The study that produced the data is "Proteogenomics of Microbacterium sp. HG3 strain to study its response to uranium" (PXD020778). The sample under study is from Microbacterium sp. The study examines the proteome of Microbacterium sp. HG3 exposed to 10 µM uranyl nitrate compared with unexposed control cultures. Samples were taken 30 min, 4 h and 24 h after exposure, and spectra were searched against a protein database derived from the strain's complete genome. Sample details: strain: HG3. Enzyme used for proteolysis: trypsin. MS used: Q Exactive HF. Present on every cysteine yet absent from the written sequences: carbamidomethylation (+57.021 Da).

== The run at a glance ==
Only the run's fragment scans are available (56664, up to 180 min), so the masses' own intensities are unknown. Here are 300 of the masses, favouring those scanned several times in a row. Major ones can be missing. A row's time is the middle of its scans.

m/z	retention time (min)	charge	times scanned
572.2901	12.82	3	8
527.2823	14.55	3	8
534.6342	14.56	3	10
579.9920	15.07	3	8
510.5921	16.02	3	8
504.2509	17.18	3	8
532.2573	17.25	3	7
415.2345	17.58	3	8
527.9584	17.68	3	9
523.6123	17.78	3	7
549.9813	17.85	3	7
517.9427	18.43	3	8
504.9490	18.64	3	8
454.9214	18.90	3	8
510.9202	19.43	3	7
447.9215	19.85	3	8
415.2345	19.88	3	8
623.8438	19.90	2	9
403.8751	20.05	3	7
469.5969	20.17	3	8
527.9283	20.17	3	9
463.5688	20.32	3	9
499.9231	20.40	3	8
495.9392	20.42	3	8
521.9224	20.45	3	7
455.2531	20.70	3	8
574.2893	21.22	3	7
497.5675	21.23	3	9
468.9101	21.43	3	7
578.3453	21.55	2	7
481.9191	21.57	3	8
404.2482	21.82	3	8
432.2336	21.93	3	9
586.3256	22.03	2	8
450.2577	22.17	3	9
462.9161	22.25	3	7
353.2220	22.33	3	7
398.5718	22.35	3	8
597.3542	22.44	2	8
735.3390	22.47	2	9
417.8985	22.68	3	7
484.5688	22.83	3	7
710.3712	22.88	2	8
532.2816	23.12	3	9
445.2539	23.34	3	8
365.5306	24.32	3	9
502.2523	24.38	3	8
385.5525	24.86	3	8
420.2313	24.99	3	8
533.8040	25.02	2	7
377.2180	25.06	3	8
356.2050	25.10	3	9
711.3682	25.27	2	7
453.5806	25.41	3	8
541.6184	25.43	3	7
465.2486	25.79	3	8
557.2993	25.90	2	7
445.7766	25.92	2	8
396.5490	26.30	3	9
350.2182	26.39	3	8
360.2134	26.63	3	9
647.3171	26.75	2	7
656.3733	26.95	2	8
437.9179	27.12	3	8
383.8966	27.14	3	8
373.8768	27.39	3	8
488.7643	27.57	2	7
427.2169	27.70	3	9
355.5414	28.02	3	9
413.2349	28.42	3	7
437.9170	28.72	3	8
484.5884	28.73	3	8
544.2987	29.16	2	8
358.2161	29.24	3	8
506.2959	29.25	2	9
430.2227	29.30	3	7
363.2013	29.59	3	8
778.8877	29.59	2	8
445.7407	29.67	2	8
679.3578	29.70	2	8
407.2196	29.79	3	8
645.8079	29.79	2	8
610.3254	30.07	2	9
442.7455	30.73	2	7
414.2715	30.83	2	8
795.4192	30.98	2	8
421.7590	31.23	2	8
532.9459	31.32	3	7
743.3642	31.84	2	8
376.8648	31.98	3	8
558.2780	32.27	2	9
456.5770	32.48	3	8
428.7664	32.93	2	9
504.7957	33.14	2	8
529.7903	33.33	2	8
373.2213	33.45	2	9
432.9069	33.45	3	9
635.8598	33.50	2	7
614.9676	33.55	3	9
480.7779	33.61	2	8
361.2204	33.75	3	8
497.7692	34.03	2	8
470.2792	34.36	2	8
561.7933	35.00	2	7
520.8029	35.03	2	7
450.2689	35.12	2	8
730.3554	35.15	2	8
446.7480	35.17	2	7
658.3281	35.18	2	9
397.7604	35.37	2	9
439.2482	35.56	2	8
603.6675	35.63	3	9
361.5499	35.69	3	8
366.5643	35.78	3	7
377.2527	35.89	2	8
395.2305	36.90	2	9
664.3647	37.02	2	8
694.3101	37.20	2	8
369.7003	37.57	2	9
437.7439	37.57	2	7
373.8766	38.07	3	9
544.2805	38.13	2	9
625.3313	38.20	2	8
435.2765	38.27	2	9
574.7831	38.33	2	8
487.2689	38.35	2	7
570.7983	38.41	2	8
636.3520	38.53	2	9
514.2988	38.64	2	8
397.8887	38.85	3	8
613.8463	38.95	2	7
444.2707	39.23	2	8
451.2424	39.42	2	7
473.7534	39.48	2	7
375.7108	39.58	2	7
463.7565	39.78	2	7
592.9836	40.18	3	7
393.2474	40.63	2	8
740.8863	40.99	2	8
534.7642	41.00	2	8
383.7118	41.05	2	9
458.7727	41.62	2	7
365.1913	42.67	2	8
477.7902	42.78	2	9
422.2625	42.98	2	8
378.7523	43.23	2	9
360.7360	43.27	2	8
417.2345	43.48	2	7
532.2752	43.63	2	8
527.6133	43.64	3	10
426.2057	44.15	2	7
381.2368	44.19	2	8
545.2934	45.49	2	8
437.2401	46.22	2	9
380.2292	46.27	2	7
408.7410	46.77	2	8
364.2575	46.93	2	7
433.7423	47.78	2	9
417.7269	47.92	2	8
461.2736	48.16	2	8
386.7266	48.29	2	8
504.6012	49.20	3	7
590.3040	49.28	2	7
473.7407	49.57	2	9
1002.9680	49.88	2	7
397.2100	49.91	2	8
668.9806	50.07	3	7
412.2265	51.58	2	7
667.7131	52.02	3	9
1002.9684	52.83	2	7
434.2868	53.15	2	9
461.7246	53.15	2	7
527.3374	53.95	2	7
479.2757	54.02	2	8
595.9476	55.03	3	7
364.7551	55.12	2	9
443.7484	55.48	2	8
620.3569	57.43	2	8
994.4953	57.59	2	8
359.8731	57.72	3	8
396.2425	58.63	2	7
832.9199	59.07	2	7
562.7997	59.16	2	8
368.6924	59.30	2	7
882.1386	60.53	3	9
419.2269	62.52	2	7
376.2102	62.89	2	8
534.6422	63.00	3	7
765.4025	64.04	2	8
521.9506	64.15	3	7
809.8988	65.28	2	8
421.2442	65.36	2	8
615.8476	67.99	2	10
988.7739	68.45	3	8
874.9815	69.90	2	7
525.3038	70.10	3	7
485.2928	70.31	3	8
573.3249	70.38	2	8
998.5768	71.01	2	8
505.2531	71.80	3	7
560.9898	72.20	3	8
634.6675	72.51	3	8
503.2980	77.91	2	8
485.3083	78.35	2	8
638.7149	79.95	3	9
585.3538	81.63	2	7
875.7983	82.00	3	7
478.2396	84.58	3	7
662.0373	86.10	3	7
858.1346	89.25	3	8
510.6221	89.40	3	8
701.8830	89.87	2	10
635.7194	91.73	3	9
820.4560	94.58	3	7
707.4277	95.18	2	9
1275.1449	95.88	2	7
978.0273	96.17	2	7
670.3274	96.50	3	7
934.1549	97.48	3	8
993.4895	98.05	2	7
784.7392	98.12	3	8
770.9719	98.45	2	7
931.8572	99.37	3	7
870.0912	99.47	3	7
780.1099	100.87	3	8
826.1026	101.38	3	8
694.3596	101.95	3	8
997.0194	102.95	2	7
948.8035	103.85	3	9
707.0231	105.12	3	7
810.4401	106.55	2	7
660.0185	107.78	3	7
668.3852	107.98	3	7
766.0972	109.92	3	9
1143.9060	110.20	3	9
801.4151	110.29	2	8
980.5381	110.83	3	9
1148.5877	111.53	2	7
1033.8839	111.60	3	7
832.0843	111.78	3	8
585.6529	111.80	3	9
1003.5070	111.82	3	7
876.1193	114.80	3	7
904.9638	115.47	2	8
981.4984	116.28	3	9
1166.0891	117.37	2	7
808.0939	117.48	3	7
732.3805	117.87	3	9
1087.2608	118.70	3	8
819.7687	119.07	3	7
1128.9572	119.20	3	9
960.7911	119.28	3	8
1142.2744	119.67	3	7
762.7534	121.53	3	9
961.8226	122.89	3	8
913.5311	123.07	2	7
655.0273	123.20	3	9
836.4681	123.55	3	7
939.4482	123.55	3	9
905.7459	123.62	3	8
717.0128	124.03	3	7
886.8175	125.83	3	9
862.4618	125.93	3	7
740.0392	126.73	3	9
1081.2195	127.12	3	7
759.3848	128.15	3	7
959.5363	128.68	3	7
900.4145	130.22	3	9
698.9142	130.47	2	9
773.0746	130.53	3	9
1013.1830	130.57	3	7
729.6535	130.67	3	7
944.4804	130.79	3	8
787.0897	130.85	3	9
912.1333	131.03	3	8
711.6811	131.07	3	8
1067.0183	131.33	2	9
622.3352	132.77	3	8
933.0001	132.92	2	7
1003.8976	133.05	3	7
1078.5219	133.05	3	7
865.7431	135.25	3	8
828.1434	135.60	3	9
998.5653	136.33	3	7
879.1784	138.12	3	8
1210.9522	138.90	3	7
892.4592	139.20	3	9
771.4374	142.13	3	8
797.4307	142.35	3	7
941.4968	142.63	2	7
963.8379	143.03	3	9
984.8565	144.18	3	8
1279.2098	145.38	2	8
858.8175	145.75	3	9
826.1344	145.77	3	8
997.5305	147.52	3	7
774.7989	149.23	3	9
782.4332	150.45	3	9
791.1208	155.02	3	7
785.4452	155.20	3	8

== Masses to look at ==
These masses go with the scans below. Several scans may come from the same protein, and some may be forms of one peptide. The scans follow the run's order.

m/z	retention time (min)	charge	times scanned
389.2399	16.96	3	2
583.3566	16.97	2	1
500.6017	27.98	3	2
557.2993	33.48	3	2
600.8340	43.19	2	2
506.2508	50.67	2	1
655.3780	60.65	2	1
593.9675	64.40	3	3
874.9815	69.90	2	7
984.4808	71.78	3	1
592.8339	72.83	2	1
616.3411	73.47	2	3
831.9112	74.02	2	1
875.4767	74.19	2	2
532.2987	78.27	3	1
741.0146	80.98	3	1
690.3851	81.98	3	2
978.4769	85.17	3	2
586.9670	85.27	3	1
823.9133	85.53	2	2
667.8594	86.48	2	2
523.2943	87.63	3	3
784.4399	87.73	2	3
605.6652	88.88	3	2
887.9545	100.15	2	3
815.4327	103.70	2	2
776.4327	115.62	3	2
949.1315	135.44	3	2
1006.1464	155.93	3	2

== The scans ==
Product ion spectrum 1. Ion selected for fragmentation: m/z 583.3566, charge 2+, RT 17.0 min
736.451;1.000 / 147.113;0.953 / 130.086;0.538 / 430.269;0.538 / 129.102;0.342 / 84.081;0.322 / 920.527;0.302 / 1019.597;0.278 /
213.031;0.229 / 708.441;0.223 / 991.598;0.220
Assignment: RLAPGAVAPSVK, highly likely, 90%
Peak annotations: {"immonium K-NH3": 84.081, "y1-H2O+": 129.102, "y1-NH3+": 130.086, "y1+": 147.113, "y4+": 430.269, "b8+": 736.451, "b10+": 920.527, "y11-H2O+": 991.598, "b11+": 1019.597}

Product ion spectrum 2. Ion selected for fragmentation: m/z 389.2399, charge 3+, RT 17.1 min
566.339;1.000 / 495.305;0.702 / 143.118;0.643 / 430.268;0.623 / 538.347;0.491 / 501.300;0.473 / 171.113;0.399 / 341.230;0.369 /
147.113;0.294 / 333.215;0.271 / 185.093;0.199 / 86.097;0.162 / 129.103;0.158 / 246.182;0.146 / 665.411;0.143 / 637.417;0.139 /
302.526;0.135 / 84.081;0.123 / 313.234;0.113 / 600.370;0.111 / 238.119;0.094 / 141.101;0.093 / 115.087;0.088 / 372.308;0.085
Assignment: RLAPGAVAPSVK, almost certain, 99%
Peak annotations: {"immonium K-NH3": 84.081, "immonium L/I": 86.097, "y1-H2O+": 129.103, "int. AV-CO": 143.118, "y1+": 147.113, "int. AV": 171.113, "int. PS": 185.093, "y2+": 246.182, "a3+": 313.234, "y3+": 333.215, "b3+": 341.230, "y4+": 430.268, "b5+": 495.305, "y5+": 501.300, "a6+": 538.347, "b6+": 566.339, "y6+": 600.370, "a7+": 637.417, "b7+": 665.411}

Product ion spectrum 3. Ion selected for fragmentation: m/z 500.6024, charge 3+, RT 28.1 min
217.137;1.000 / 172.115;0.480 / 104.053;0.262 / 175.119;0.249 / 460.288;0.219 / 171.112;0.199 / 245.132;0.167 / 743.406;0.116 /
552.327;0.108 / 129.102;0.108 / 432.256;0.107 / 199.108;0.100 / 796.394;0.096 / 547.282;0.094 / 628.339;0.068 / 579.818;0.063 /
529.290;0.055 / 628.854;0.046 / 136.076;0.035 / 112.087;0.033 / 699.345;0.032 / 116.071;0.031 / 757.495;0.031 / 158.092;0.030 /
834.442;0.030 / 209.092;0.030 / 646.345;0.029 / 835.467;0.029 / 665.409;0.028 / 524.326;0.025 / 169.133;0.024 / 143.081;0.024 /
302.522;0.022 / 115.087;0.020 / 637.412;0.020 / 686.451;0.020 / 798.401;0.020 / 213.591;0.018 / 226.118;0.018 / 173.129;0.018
Assignment: MLPTGTRPADATLR, highly likely, 90%
Peak annotations: {"immonium M": 104.053, "immonium R-NH3": 112.087, "y1-NH3+": 158.092, "int. PT-CO": 171.112, "y1+": 175.119, "int. PT": 199.108, "a2+": 217.137, "b2+": 245.132, "y4+": 460.288, "y10++": 529.290, "b11-H2O++": 547.282, "y11++": 579.818, "y12++": 628.339, "y6+": 646.345, "y7+": 743.406}

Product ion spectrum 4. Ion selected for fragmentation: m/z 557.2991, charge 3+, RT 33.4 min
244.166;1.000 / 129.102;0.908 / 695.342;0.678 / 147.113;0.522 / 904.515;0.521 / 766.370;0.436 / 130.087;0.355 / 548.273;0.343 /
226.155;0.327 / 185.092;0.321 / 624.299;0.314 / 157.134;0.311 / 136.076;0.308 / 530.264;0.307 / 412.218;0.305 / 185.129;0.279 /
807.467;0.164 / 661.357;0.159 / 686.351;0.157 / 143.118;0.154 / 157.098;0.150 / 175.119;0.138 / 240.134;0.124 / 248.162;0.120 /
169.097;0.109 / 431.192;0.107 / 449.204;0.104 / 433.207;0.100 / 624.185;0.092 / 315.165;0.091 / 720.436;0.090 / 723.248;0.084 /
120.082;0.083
Assignment: APKDPDAAPSYTVIPK, almost certain, 99%
Peak annotations: {"y1-H2O+": 129.102, "y1-NH3+": 130.087, "immonium Y": 136.076, "y1+": 147.113, "int. PS-CO": 157.098, "b2+": 169.097, "int. PS": 185.092, "y2-H2O+": 226.155, "int. AAP": 240.134, "y2+": 244.166, "b4+": 412.218, "int. PSYT": 449.204, "int. PSYTV": 548.273, "b6+": 624.299, "int. PSYTVI": 661.357, "b7+": 695.342, "y6+": 720.436, "b8+": 766.370, "y7+": 807.467, "y8+": 904.515}

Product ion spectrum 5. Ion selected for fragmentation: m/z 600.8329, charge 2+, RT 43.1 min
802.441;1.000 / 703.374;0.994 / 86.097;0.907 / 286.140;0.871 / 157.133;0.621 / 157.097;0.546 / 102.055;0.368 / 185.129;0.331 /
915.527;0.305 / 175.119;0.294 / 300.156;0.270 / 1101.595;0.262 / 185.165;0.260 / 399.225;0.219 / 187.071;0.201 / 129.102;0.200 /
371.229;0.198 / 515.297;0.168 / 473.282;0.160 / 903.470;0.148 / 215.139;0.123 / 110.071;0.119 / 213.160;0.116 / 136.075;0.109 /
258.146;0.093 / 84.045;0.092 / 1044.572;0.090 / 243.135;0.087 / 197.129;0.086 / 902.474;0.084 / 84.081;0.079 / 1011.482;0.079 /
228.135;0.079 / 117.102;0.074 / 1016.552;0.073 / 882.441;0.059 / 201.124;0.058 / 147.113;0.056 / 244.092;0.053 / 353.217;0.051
Assignment: VGEIVTENALR, almost certain, 99%
Protein: DNA ligase (ligA, A0AAJ5SGP7, Microbacterium maritypicum)
Peak annotations: {"immonium E-H2O": 84.045, "immonium L/I": 86.097, "immonium E": 102.055, "a2+": 129.102, "b2+": 157.097, "int. AL-CO": 157.133, "y1+": 175.119, "int. AL": 185.129, "int. IV-CO": 185.165, "int. GE": 187.071, "int. VT": 201.124, "int. IV": 213.160, "int. EI-CO": 215.139, "int. EI": 243.135, "int. EN": 244.092, "a3+": 258.146, "b3+": 286.140, "int. GEI": 300.156, "a4+": 371.229, "b4+": 399.225, "y4+": 473.282, "y6+": 703.374, "y7+": 802.441, "y8+": 915.527, "y9+": 1044.572, "y10+": 1101.595}

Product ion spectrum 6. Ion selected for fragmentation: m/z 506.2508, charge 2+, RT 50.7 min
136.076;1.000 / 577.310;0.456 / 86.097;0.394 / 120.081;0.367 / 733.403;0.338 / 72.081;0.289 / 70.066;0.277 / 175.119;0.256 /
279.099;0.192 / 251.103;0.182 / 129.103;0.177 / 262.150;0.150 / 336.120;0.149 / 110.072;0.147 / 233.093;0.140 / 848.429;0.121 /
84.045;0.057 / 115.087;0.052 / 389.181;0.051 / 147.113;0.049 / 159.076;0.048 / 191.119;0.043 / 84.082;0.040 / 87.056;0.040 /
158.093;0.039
Assignment: YDGVASLMR, almost certain, 99%
Protein: HAD-IA family hydrolase (NMQ05_13990, A0ACD4B438, Microbacterium maritypicum)
Peak annotations: {"immonium V": 72.081, "immonium L/I": 86.097, "immonium Y": 136.076, "y1-NH3+": 158.093, "int. AS": 159.076, "y1+": 175.119, "a2+": 251.103, "b2+": 279.099, "b3+": 336.120, "y5+": 577.310, "y7+": 733.403, "y8+": 848.429}

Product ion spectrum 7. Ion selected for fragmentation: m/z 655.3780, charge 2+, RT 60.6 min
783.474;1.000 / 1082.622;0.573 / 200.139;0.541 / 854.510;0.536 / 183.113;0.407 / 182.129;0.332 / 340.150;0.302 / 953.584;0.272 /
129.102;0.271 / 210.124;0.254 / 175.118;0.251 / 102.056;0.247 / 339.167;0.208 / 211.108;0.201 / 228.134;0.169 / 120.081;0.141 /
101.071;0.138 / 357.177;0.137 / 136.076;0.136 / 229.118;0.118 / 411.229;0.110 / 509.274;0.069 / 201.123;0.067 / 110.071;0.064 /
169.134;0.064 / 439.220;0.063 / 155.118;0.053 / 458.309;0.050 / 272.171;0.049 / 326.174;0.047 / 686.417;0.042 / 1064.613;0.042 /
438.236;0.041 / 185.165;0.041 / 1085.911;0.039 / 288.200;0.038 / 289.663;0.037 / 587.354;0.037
Assignment: QVEVAPVEVALR, almost certain, 99%
Peak annotations: {"a1+": 101.071, "immonium E": 102.056, "y1+": 175.118, "a2+": 200.139, "int. VE-CO": 201.123, "b2-H2O+": 210.124, "b2-NH3+": 211.108, "b2+": 228.134, "int. VE": 229.118, "y2+": 288.200, "int. PVE": 326.174, "b3-H2O+": 339.167, "b3-NH3+": 340.150, "b3+": 357.177, "b4-H2O+": 438.236, "b4-NH3+": 439.220, "y4+": 458.309, "b5-H2O+": 509.274, "y5+": 587.354, "y6+": 686.417, "y7+": 783.474, "y8+": 854.510, "y9+": 953.584, "y10-H2O+": 1064.613, "y10+": 1082.622}

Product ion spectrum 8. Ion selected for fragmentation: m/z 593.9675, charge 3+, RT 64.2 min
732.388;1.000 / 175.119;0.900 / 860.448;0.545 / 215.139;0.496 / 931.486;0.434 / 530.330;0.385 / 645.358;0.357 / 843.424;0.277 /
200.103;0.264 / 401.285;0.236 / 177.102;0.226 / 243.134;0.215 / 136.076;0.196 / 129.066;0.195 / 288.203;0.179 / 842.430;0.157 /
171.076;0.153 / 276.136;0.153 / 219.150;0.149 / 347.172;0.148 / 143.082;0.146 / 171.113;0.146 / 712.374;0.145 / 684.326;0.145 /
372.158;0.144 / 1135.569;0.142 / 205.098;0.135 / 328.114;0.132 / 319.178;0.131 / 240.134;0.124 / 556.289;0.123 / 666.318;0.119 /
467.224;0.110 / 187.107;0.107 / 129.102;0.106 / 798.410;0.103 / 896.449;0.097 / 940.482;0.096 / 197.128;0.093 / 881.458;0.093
Assignment: AGSTSVAAGFAQSDELIR, almost certain, 99%
Protein: DNA starvation/stationary phase protection protein (NMQ05_09340, A0ACD4B1F5, Microbacterium maritypicum)
Peak annotations: {"b2+": 129.066, "int. AA": 143.082, "int. VA": 171.113, "y1+": 175.119, "int. GF-CO": 177.102, "int. SV": 187.107, "int. AQ": 200.103, "int. GF": 205.098, "int. EL-CO": 215.139, "int. EL": 243.134, "int. AGF": 276.136, "y2+": 288.203, "int. FAQ": 347.172, "y3+": 401.285, "y4+": 530.330, "y5+": 645.358, "b9-H2O+": 684.326, "y6+": 732.388, "y7-H2O+": 842.430, "y7-NH3+": 843.424, "y7+": 860.448, "y8+": 931.486, "y10+": 1135.569}

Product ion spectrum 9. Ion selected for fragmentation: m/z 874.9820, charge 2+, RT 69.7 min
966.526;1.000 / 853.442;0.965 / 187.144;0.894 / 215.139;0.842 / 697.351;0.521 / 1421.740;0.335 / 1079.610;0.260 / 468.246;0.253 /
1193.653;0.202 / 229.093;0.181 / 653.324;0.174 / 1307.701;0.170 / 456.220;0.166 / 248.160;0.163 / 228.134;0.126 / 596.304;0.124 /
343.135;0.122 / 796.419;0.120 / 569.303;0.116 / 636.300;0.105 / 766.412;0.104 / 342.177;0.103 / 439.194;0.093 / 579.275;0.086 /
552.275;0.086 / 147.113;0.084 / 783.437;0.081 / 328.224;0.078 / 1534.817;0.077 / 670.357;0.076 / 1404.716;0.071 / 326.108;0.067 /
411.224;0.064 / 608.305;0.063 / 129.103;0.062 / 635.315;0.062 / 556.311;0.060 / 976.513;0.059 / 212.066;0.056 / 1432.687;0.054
Assignment: TLINNNIIGVTQGYTK, almost certain, 99%
Protein: Large ribosomal subunit protein uL6 (rplF, A0AAJ5V9Y4, Microbacterium maritypicum)
Peak annotations: {"y1-H2O+": 129.103, "y1+": 147.113, "a2+": 187.144, "b2+": 215.139, "int. IN": 228.134, "int. NN": 229.093, "y2+": 248.160, "b3+": 328.224, "int. INN": 342.177, "int. NNN": 343.135, "y3+": 411.224, "int. INNN": 456.220, "y4+": 468.246, "b5+": 556.311, "y5-NH3+": 579.275, "y5+": 596.304, "b6-NH3+": 653.324, "b6+": 670.357, "y6+": 697.351, "b7-NH3+": 766.412, "b7+": 783.437, "y7+": 796.419, "y8+": 853.442, "y9+": 966.526, "y10+": 1079.610, "y11+": 1193.653, "y12+": 1307.701, "y13-NH3+": 1404.716, "y13+": 1421.740, "y14+": 1534.817}

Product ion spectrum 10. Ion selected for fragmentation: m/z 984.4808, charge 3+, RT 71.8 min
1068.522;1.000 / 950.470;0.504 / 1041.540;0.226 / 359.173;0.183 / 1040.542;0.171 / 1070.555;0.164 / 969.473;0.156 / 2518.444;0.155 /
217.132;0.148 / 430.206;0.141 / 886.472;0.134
Assignment: DQETREPLVPFNASGTDAAPM[+15.9949]GAFAAAAK with an M+2 precursor, about even, 55%
Peak annotations: {"int. PFN": 359.173, "int. PFNA": 430.206, "y10-CH4SO+": 886.472, "y10+": 950.470, "b8+": 969.473, "a9+": 1040.542, "a9+ isotope": 1041.540, "b9+": 1068.522}

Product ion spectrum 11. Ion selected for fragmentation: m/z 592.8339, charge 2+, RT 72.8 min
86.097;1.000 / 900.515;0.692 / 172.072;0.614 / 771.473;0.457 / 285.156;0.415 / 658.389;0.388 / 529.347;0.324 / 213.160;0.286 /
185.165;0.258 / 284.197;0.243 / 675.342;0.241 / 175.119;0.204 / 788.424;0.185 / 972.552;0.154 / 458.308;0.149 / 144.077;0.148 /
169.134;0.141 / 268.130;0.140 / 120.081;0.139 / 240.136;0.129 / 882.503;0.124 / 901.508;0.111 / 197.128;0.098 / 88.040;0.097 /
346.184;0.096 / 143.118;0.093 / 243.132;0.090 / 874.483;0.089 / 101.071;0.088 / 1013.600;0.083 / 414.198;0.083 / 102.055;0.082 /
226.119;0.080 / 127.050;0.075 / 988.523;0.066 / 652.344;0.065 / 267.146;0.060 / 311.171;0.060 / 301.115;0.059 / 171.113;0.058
Assignment: NGLELEAGLLR, almost certain, 99%
Protein: DNA ligase (ligA, A0AAJ5SGP7, Microbacterium maritypicum)
Peak annotations: {"immonium L/I": 86.097, "immonium E": 102.055, "int. GL-CO": 143.118, "a2+": 144.077, "int. GL": 171.113, "b2+": 172.072, "y1+": 175.119, "int. LE": 243.132, "b3-H2O+": 267.146, "b3-NH3+": 268.130, "b3+": 285.156, "b4+": 414.198, "y4+": 458.308, "y5+": 529.347, "y6+": 658.389, "y7+": 771.473, "y8-H2O+": 882.503, "y8+": 900.515, "y9+": 1013.600}
Probably mixed in: VLALITLDNGR [z=2] - b2+ 213.160, b3+ 284.197, y3+ 346.184, y6+ 675.342, y7+ 788.424, y8+ 901.508, y9+ 972.552

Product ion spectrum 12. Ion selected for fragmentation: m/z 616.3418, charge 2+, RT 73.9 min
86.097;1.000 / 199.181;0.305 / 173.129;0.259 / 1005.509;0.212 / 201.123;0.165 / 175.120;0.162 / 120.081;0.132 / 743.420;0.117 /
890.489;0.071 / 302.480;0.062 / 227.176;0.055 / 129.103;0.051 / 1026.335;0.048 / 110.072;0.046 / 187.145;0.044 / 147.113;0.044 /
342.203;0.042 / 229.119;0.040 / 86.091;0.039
Assignment: ILDFGQNLVGR, highly likely, 90%
Protein: Glycoside hydrolase family 78 protein (NMQ05_02980, A0ACD4B7Q2, Microbacterium maritypicum)
Peak annotations: {"immonium L/I": 86.097, "immonium F": 120.081, "y1+": 175.120, "a2+": 199.181, "int. LD-CO": 201.123, "b2+": 227.176, "int. LD": 229.119, "b3+": 342.203, "y7+": 743.420, "y8+": 890.489, "y9+": 1005.509}

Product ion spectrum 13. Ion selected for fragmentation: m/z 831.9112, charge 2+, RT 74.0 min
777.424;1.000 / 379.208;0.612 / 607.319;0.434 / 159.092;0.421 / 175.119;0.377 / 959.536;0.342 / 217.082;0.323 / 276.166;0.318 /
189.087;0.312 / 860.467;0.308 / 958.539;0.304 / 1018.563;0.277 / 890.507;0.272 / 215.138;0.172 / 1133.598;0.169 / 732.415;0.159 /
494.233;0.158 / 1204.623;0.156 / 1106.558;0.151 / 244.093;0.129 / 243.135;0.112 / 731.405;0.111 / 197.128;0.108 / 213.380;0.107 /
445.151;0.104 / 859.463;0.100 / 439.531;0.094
Assignment: ELEWM[+15.9949]VQNELVTR, almost certain, 99%
Peak annotations: {"immonium W": 159.092, "y1+": 175.119, "a2+": 215.138, "b2+": 243.135, "y2+": 276.166, "y6+": 731.405, "y7+": 859.463, "y8+": 958.539, "y8+ isotope": 959.536}

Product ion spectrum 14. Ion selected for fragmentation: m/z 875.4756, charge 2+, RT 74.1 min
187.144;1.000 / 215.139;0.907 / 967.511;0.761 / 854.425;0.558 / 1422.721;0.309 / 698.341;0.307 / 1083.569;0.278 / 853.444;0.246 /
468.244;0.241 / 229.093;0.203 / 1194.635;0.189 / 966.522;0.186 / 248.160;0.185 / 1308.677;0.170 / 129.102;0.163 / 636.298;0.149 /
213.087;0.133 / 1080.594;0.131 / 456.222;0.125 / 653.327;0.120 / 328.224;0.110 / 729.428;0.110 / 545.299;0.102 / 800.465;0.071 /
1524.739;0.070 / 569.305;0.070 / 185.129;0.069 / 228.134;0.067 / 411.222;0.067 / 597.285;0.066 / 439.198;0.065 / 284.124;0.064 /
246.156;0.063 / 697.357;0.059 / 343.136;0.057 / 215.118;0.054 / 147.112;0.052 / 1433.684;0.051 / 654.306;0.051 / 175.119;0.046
Compared with scan 9, this peptide measures about 0.99 Da heavier. Shared peaks include scan 9's b2+, b3+, y1+, y2+, y3+ and y4+. Shifted by that mass: scan 9's y5+ to 597.285, y6+ to 698.341, y8+ to 854.425, y9+ to 967.511, y10+ to 1080.594.
Assignment: TLINNNIIGVTQ[+0.9840]GYTK, almost certain, 99%
Protein: Large ribosomal subunit protein uL6 (rplF, A0AAJ5V9Y4, Microbacterium maritypicum)
Peak annotations: {"y1-H2O+": 129.102, "y1+": 147.112, "a2+": 187.144, "b2+": 215.139, "int. IN": 228.134, "int. NN": 229.093, "y2+": 248.160, "b3+": 328.224, "int. NNN": 343.136, "y3+": 411.222, "int. INNN": 456.222, "y4+": 468.244, "y5+": 597.285, "b6-NH3+": 653.327, "y6+": 698.341, "y8+": 854.425, "y9+": 967.511, "y10+": 1080.594, "y11+": 1194.635, "y12+": 1308.677, "y13+": 1422.721}

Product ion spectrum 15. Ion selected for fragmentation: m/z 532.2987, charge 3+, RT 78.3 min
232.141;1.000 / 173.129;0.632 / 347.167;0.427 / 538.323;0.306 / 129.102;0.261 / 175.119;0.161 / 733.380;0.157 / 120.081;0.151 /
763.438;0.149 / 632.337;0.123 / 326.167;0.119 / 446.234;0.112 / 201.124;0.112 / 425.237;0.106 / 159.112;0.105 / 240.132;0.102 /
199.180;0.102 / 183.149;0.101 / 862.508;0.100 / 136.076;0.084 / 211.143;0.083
Assignment: LPIDVPAGVTVSVDGR, almost certain, 99%
Protein: Large ribosomal subunit protein uL6 (rplF, A0AAJ5V9Y4, Microbacterium maritypicum)
Peak annotations: {"int. VT-CO": 173.129, "y1+": 175.119, "a2+": 183.149, "int. VT": 201.124, "b2+": 211.143, "y2+": 232.141, "y3+": 347.167, "int. PIDV": 425.237, "y4+": 446.234, "b5+": 538.323, "y6+": 632.337, "y7+": 733.380, "b8+": 763.438, "b9+": 862.508}

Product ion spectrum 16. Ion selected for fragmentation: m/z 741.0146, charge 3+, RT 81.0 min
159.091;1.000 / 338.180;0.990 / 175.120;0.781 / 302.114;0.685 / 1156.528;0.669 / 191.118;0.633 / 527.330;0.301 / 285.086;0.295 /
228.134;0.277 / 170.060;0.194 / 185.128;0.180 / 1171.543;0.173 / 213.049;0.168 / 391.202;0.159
Assignment: WDLYVQIM[+15.9949]PYDEAKDYR, highly likely, 90%
Peak annotations: {"immonium W": 159.091, "y1+": 175.120, "int. VQ": 228.134, "b2+": 302.114, "y2+": 338.180, "y6++": 391.202, "y9+": 1156.528}

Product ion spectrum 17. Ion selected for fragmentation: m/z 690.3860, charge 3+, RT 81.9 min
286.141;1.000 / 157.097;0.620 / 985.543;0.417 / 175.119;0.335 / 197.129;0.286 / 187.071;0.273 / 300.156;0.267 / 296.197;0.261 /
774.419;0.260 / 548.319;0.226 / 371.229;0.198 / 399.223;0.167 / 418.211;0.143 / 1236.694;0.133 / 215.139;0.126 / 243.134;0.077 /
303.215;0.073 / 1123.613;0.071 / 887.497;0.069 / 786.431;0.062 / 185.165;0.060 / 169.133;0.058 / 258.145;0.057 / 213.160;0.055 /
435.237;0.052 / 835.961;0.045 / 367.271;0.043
Compared with scan 5, this peptide measures about 868.48 Da heavier. Recurring here: that scan's b2+, b3+, b4+ and y1+.
Assignment: VGEIVTENALRLPEIPYR, almost certain, 99%
Protein: DNA ligase (ligA, A0AAJ5SGP7, Microbacterium maritypicum)
Peak annotations: {"b2+": 157.097, "y1+": 175.119, "int. IV-CO": 185.165, "int. GE": 187.071, "int. IV": 213.160, "int. EI-CO": 215.139, "int. EI": 243.134, "a3+": 258.145, "b3+": 286.141, "int. GEI": 300.156, "a4+": 371.229, "b4+": 399.223, "y3-NH3+": 418.211, "y3+": 435.237, "y4+": 548.319, "y6+": 774.419, "y13++": 786.431, "y14++": 835.961, "y7+": 887.497, "y17++": 985.543}

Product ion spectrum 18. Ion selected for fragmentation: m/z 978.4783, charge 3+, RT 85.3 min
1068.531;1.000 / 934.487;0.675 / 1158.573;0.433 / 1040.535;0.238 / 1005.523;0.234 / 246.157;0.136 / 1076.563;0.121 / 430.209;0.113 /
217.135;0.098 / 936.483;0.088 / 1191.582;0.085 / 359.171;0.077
Assignment: DQETREPLVPFNASGTDAAPMGAFAAAAK, about even, 60%
Peak annotations: {"int. PFN": 359.171, "int. PFNA": 430.209, "y10+": 934.487, "y11+": 1005.523, "a9+": 1040.535, "b9+": 1068.531, "y12+": 1076.563, "y13+": 1191.582}

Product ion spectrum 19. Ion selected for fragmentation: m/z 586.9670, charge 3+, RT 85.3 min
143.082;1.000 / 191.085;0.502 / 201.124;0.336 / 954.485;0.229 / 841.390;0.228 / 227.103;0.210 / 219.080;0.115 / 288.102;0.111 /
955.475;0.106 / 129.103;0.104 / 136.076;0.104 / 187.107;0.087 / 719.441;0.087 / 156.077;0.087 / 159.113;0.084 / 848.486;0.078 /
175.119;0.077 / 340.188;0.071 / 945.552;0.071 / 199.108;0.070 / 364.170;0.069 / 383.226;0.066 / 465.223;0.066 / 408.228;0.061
Assignment: SMSVLSTVLGGYVTHAH, highly likely, 90%
Peak annotations: {"immonium Y": 136.076, "y1+": 156.077, "a2+": 191.085, "b2+": 219.080, "b3-H2O+": 288.102, "y3+": 364.170, "y4+": 465.223, "y8+": 841.390, "y9+": 954.485}

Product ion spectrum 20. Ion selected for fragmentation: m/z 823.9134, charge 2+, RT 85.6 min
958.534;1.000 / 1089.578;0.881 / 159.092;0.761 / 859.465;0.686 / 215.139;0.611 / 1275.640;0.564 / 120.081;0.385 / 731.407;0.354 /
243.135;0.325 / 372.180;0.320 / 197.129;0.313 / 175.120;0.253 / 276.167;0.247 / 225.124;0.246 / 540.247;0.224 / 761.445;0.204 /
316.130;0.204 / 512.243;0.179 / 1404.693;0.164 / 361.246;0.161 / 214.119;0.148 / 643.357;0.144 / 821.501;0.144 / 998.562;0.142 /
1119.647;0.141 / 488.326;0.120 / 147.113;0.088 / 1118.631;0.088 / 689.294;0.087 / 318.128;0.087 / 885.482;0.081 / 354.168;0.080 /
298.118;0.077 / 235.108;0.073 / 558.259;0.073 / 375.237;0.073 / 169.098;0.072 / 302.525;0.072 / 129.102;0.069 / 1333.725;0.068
Compared with scan 13, the neutral mass is about 16.00 Da lighter. Shared peaks include scan 13's b2+, y1+, y2+, y6+, y7+ and y8+.
Assignment: ELEWMVQNELVTR, almost certain, 99%
Peak annotations: {"immonium W": 159.092, "y1+": 175.120, "a2+": 215.139, "b2-H2O+": 225.124, "b2+": 243.135, "y2+": 276.167, "int. EW-H2O": 298.118, "int. EW": 316.130, "int. WM": 318.128, "b3-H2O+": 354.168, "b3+": 372.180, "y3+": 375.237, "y4+": 488.326, "b4-H2O+": 540.247, "b4+": 558.259, "b5+": 689.294, "y6+": 731.407, "y7+": 859.465, "y8+": 958.534, "y9+": 1089.578, "y10+": 1275.640, "y11+": 1404.693}

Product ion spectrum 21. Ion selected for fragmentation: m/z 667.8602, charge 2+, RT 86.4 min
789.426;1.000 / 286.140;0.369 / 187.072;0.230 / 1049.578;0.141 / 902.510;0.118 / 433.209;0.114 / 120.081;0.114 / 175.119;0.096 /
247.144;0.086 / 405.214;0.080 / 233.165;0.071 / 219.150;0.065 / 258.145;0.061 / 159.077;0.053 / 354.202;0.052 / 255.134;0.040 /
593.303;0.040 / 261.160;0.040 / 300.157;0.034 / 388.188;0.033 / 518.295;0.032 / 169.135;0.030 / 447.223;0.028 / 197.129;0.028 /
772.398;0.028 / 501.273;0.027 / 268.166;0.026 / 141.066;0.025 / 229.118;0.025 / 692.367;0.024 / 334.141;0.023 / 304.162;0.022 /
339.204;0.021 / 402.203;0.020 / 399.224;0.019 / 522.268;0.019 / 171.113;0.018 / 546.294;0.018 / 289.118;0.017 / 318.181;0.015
Assignment: GEVFIPVAAFER, almost certain, 99%
Protein: DNA ligase (ligA, A0AAJ5SGP7, Microbacterium maritypicum)
Peak annotations: {"immonium F": 120.081, "a2+": 159.077, "int. PV-CO": 169.135, "int. VA": 171.113, "y1+": 175.119, "b2+": 187.072, "int. PV": 197.129, "int. VF-CO": 219.150, "int. EV": 229.118, "int. FI-CO": 233.165, "int. VF": 247.144, "a3+": 258.145, "int. FI": 261.160, "int. PVA": 268.166, "b3+": 286.140, "y2+": 304.162, "int. PVAA": 339.204, "a4+": 405.214, "b4+": 433.209, "a5+": 518.295, "y4+": 522.268, "b5+": 546.294, "y5+": 593.303, "y6+": 692.367, "y7-NH3+": 772.398, "y7+": 789.426, "y8+": 902.510, "y9+": 1049.578}

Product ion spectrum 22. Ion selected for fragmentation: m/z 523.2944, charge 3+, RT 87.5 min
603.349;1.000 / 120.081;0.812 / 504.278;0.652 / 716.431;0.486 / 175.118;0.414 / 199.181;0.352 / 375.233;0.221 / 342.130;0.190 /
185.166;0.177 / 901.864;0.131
Assignment: LINAPEDVLVESLR, highly likely, 90%
Peak annotations: {"y1+": 175.118, "a2+": 199.181, "int. PED": 342.130, "y3+": 375.233, "y4+": 504.278, "y5+": 603.349, "y6+": 716.431}

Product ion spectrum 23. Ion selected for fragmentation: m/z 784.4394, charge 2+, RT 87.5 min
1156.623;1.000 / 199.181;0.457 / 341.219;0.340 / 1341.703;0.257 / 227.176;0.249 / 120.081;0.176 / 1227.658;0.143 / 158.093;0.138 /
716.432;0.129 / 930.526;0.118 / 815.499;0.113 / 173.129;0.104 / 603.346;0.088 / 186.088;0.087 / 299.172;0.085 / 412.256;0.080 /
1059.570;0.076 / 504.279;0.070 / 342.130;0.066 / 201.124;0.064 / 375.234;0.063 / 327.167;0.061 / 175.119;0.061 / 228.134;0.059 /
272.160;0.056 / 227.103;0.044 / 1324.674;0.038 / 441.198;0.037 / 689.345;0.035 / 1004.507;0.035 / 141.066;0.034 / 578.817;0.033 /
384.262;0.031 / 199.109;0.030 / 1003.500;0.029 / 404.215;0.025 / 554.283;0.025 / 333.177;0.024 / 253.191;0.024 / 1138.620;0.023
The same neutral mass as scan 22, in a different charge state and at about the same time. The peaks in common include scan 22's y1+, y3+, y4+, y5+ and y6+.
Assignment: LINAPEDVLVESLR, almost certain, 99%
Peak annotations: {"y1-NH3+": 158.093, "int. SL-CO": 173.129, "y1+": 175.119, "int. NA": 186.088, "int. PE-CO": 199.109, "a2+": 199.181, "int. SL": 201.124, "int. PE": 227.103, "b2+": 227.176, "int. IN": 228.134, "int. INA": 299.172, "b3+": 341.219, "int. PED": 342.130, "y3+": 375.234, "a4+": 384.262, "b4+": 412.256, "int. PEDV": 441.198, "y4+": 504.279, "int. PEDVL": 554.283, "y10++": 578.817, "y5+": 603.346, "y6+": 716.432, "y7+": 815.499, "y8+": 930.526, "y9+": 1059.570, "y10-H2O+": 1138.620, "y10+": 1156.623, "y11+": 1227.658, "y12-NH3+": 1324.674, "y12+": 1341.703}

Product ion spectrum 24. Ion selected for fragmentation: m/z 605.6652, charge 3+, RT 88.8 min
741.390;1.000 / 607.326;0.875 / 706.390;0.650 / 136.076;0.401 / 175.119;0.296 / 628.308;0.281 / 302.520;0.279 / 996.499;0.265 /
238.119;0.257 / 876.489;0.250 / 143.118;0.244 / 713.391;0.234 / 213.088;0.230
Assignment: DLRDAGIPTGLVTMSLR, highly likely, 90%
Peak annotations: {"y1+": 175.119, "y5+": 607.326, "b6+": 628.308, "y6+": 706.390, "a7+": 713.391, "b7+": 741.390, "y8+": 876.489, "b10+": 996.499}

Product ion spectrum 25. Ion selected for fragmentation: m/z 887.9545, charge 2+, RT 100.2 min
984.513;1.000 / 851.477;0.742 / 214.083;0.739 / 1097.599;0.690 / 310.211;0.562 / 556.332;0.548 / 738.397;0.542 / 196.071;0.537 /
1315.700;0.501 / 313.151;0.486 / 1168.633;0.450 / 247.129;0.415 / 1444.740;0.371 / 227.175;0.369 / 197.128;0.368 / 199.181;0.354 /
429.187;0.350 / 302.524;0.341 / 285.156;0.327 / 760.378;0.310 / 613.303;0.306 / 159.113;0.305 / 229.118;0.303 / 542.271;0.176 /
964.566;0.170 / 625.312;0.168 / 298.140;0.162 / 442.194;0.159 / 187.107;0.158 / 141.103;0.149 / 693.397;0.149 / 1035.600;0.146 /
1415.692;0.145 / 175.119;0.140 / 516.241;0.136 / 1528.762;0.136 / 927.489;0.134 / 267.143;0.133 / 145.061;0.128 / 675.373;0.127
Assignment: GSSVEFALGFSHPVLID, almost certain, 99%
Protein: Large ribosomal subunit protein uL6 (rplF, A0AAJ5V9Y4, Microbacterium maritypicum)
Peak annotations: {"b2+": 145.061, "int. SV-CO": 159.113, "int. SV": 187.107, "int. PV": 197.128, "int. LI-CO": 199.181, "b3-H2O+": 214.083, "int. LI": 227.175, "y2-H2O+": 229.118, "y2+": 247.129, "int. PVL": 310.211, "b4-H2O+": 313.151, "int. GFSH": 429.187, "b5-H2O+": 442.194, "y5+": 556.332, "y6+": 693.397, "y8+": 927.489, "y9+": 984.513, "y10+": 1097.599, "y11+": 1168.633, "y12+": 1315.700, "b14+": 1415.692, "y13+": 1444.740, "b15+": 1528.762}

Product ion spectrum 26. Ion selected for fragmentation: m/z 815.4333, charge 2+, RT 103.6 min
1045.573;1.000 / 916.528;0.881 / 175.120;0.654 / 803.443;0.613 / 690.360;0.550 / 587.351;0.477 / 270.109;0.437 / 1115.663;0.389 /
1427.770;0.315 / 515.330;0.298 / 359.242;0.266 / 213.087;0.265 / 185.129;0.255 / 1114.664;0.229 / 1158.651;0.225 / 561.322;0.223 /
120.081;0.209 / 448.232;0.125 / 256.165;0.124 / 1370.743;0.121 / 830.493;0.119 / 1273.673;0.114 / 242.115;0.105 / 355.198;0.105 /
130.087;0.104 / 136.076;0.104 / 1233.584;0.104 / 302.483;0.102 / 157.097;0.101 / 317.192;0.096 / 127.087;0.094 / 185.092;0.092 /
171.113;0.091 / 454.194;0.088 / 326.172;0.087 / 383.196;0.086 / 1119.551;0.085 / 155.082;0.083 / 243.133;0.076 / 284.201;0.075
Assignment: TTGPDLELIELMAAR, almost certain, 99%
Peak annotations: {"int. GP-CO": 127.087, "int. GP": 155.082, "y1+": 175.120, "b2-H2O+": 185.092, "int. PD": 213.087, "b3-H2O+": 242.115, "int. LE": 243.133, "int. GPD": 270.109, "y3+": 317.192, "int. PDL": 326.172, "y4+": 448.232, "b5-H2O+": 454.194, "y5+": 561.322, "y6+": 690.360, "y7+": 803.443, "y8+": 916.528, "y9+": 1045.573, "y10+": 1158.651, "y11+": 1273.673, "y12+": 1370.743, "y13+": 1427.770}

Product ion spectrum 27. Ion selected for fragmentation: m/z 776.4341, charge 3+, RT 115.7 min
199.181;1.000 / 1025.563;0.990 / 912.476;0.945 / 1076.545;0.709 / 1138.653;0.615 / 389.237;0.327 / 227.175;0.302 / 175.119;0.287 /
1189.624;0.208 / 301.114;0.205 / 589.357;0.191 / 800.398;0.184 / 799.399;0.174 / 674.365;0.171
Assignment: VREELDGLILLSDDAVTVLEK, highly likely, 90%
Protein: Uncharacterized protein (PWF71_00950, A0AAJ5VBQ4, Microbacterium maritypicum)
Peak annotations: {"int. LI-CO": 199.181, "int. LI": 227.175, "y3+": 389.237, "y5+": 589.357, "b7+": 799.399, "b8+": 912.476, "b9+": 1025.563, "y10+": 1076.545, "b10+": 1138.653, "y11+": 1189.624}

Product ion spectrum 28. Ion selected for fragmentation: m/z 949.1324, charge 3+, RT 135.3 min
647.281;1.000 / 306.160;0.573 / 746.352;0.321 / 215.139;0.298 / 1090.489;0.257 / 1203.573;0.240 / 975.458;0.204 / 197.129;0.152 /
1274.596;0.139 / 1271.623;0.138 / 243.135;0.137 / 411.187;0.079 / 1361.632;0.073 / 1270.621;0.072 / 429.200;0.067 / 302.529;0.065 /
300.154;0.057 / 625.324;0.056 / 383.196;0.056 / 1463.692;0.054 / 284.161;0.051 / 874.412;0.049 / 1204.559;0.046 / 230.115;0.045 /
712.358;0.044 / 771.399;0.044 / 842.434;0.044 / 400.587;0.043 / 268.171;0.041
Assignment: EIADPVSTSIADALTSALDTQVPEDMR, almost certain, 99%
Peak annotations: {"int. PV": 197.129, "a2+": 215.139, "int. TQ": 230.115, "b2+": 243.135, "int. PVS": 284.161, "int. IAD": 300.154, "y2+": 306.160, "int. ADPV": 383.196, "b4-H2O+": 411.187, "b4+": 429.200, "b6+": 625.324, "y5+": 647.281, "b7+": 712.358, "y6+": 746.352, "y7+": 874.412, "y8+": 975.458, "y9+": 1090.489, "y10+": 1203.573, "b13+": 1270.621, "y11+": 1274.596, "y12+": 1361.632}

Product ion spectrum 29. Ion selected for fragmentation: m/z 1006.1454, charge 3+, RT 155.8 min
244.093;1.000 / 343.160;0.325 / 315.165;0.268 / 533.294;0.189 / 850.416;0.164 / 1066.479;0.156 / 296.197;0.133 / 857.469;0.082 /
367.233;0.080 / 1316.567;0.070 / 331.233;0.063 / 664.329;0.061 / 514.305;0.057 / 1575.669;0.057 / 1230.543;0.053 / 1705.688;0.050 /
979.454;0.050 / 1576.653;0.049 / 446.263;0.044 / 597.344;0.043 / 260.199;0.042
Assignment: DAGVPVVAFTELLEDGSSYSEWMSDAIK, highly likely, 90%
Peak annotations: {"b3+": 244.093, "y2+": 260.199, "int. VPV": 296.197, "a4+": 315.165, "y3+": 331.233, "b4+": 343.160, "int. PVVA": 367.233, "y4+": 446.263, "int. PVVAF": 514.305, "y5+": 533.294, "y6+": 664.329, "y7+": 850.416, "y8+": 979.454, "y9+": 1066.479, "y11+": 1316.567, "y14+": 1575.669}

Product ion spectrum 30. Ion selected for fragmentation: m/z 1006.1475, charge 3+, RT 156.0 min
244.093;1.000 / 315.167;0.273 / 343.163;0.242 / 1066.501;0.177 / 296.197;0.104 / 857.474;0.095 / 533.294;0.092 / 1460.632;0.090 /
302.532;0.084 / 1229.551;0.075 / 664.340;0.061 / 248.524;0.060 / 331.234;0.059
The same precursor as scan 29 and at about the same time. Shared peaks include that scan's b3+, b4+, y3+, y5+, y6+ and y9+.
Assignment: DAGVPVVAFTELLEDGSSYSEWMSDAIK, highly likely, 90%
Peak annotations: {"b3+": 244.093, "int. VPV": 296.197, "a4+": 315.167, "y3+": 331.234, "b4+": 343.163, "y5+": 533.294, "y6+": 664.340, "y9+": 1066.501, "y10+": 1229.551, "y13+": 1460.632}

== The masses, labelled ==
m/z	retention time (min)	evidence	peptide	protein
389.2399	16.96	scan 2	RLAPGAVAPSVK	-
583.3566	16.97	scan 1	RLAPGAVAPSVK	-
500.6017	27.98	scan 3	MLPTGTRPADATLR	-
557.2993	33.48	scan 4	APKDPDAAPSYTVIPK	-
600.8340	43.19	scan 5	VGEIVTENALR	ligA
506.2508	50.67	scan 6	YDGVASLMR	HAD-IA family hydrolase (A0ACD4B438)
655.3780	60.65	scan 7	QVEVAPVEVALR	-
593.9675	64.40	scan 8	AGSTSVAAGFAQSDELIR	DNA starvation/stationary phase protection protein (A0ACD4B1F5)
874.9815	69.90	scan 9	TLINNNIIGVTQGYTK	rplF
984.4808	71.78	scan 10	DQETREPLVPFNASGTDAAPM[+15.9949]GAFAAAAK with an M+2 precursor (uncertain)	-
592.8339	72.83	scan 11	NGLELEAGLLR	ligA
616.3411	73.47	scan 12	ILDFGQNLVGR	Glycoside hydrolase family 78 protein (A0ACD4B7Q2)
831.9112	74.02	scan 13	ELEWM[+15.9949]VQNELVTR	-
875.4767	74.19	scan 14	TLINNNIIGVTQ[+0.9840]GYTK	rplF
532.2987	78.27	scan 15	LPIDVPAGVTVSVDGR	rplF
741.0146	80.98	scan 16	WDLYVQIM[+15.9949]PYDEAKDYR	-
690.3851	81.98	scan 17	VGEIVTENALRLPEIPYR	ligA
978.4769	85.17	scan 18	DQETREPLVPFNASGTDAAPMGAFAAAAK (uncertain)	-
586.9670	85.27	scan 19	SMSVLSTVLGGYVTHAH	-
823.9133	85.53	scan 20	ELEWMVQNELVTR	-
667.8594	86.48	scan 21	GEVFIPVAAFER	ligA
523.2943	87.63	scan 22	LINAPEDVLVESLR	-
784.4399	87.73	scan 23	LINAPEDVLVESLR	-
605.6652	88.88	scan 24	DLRDAGIPTGLVTMSLR	-
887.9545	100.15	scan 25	GSSVEFALGFSHPVLID	rplF
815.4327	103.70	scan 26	TTGPDLELIELMAAR	-
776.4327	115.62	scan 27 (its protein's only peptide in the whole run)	VREELDGLILLSDDAVTVLEK	Uncharacterized protein (A0AAJ5VBQ4) (rests on one peptide)
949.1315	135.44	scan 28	EIADPVSTSIADALTSALDTQVPEDMR	-
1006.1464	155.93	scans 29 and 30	DAGVPVVAFTELLEDGSSYSEWMSDAIK	-

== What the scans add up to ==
- Scans 5, 11, 17 and 21: 4 peptides of DNA ligase (ligA, A0AAJ5SGP7, Microbacterium maritypicum). These scans cover residues 145-162, 176-187 and 252-262 of its 777 residues.
- Scans 9, 14, 15 and 25: 3 peptides of Large ribosomal subunit protein uL6 (rplF, A0AAJ5V9Y4, Microbacterium maritypicum). These scans cover residues 7-22, 70-85 and 100-116 of its 178 residues.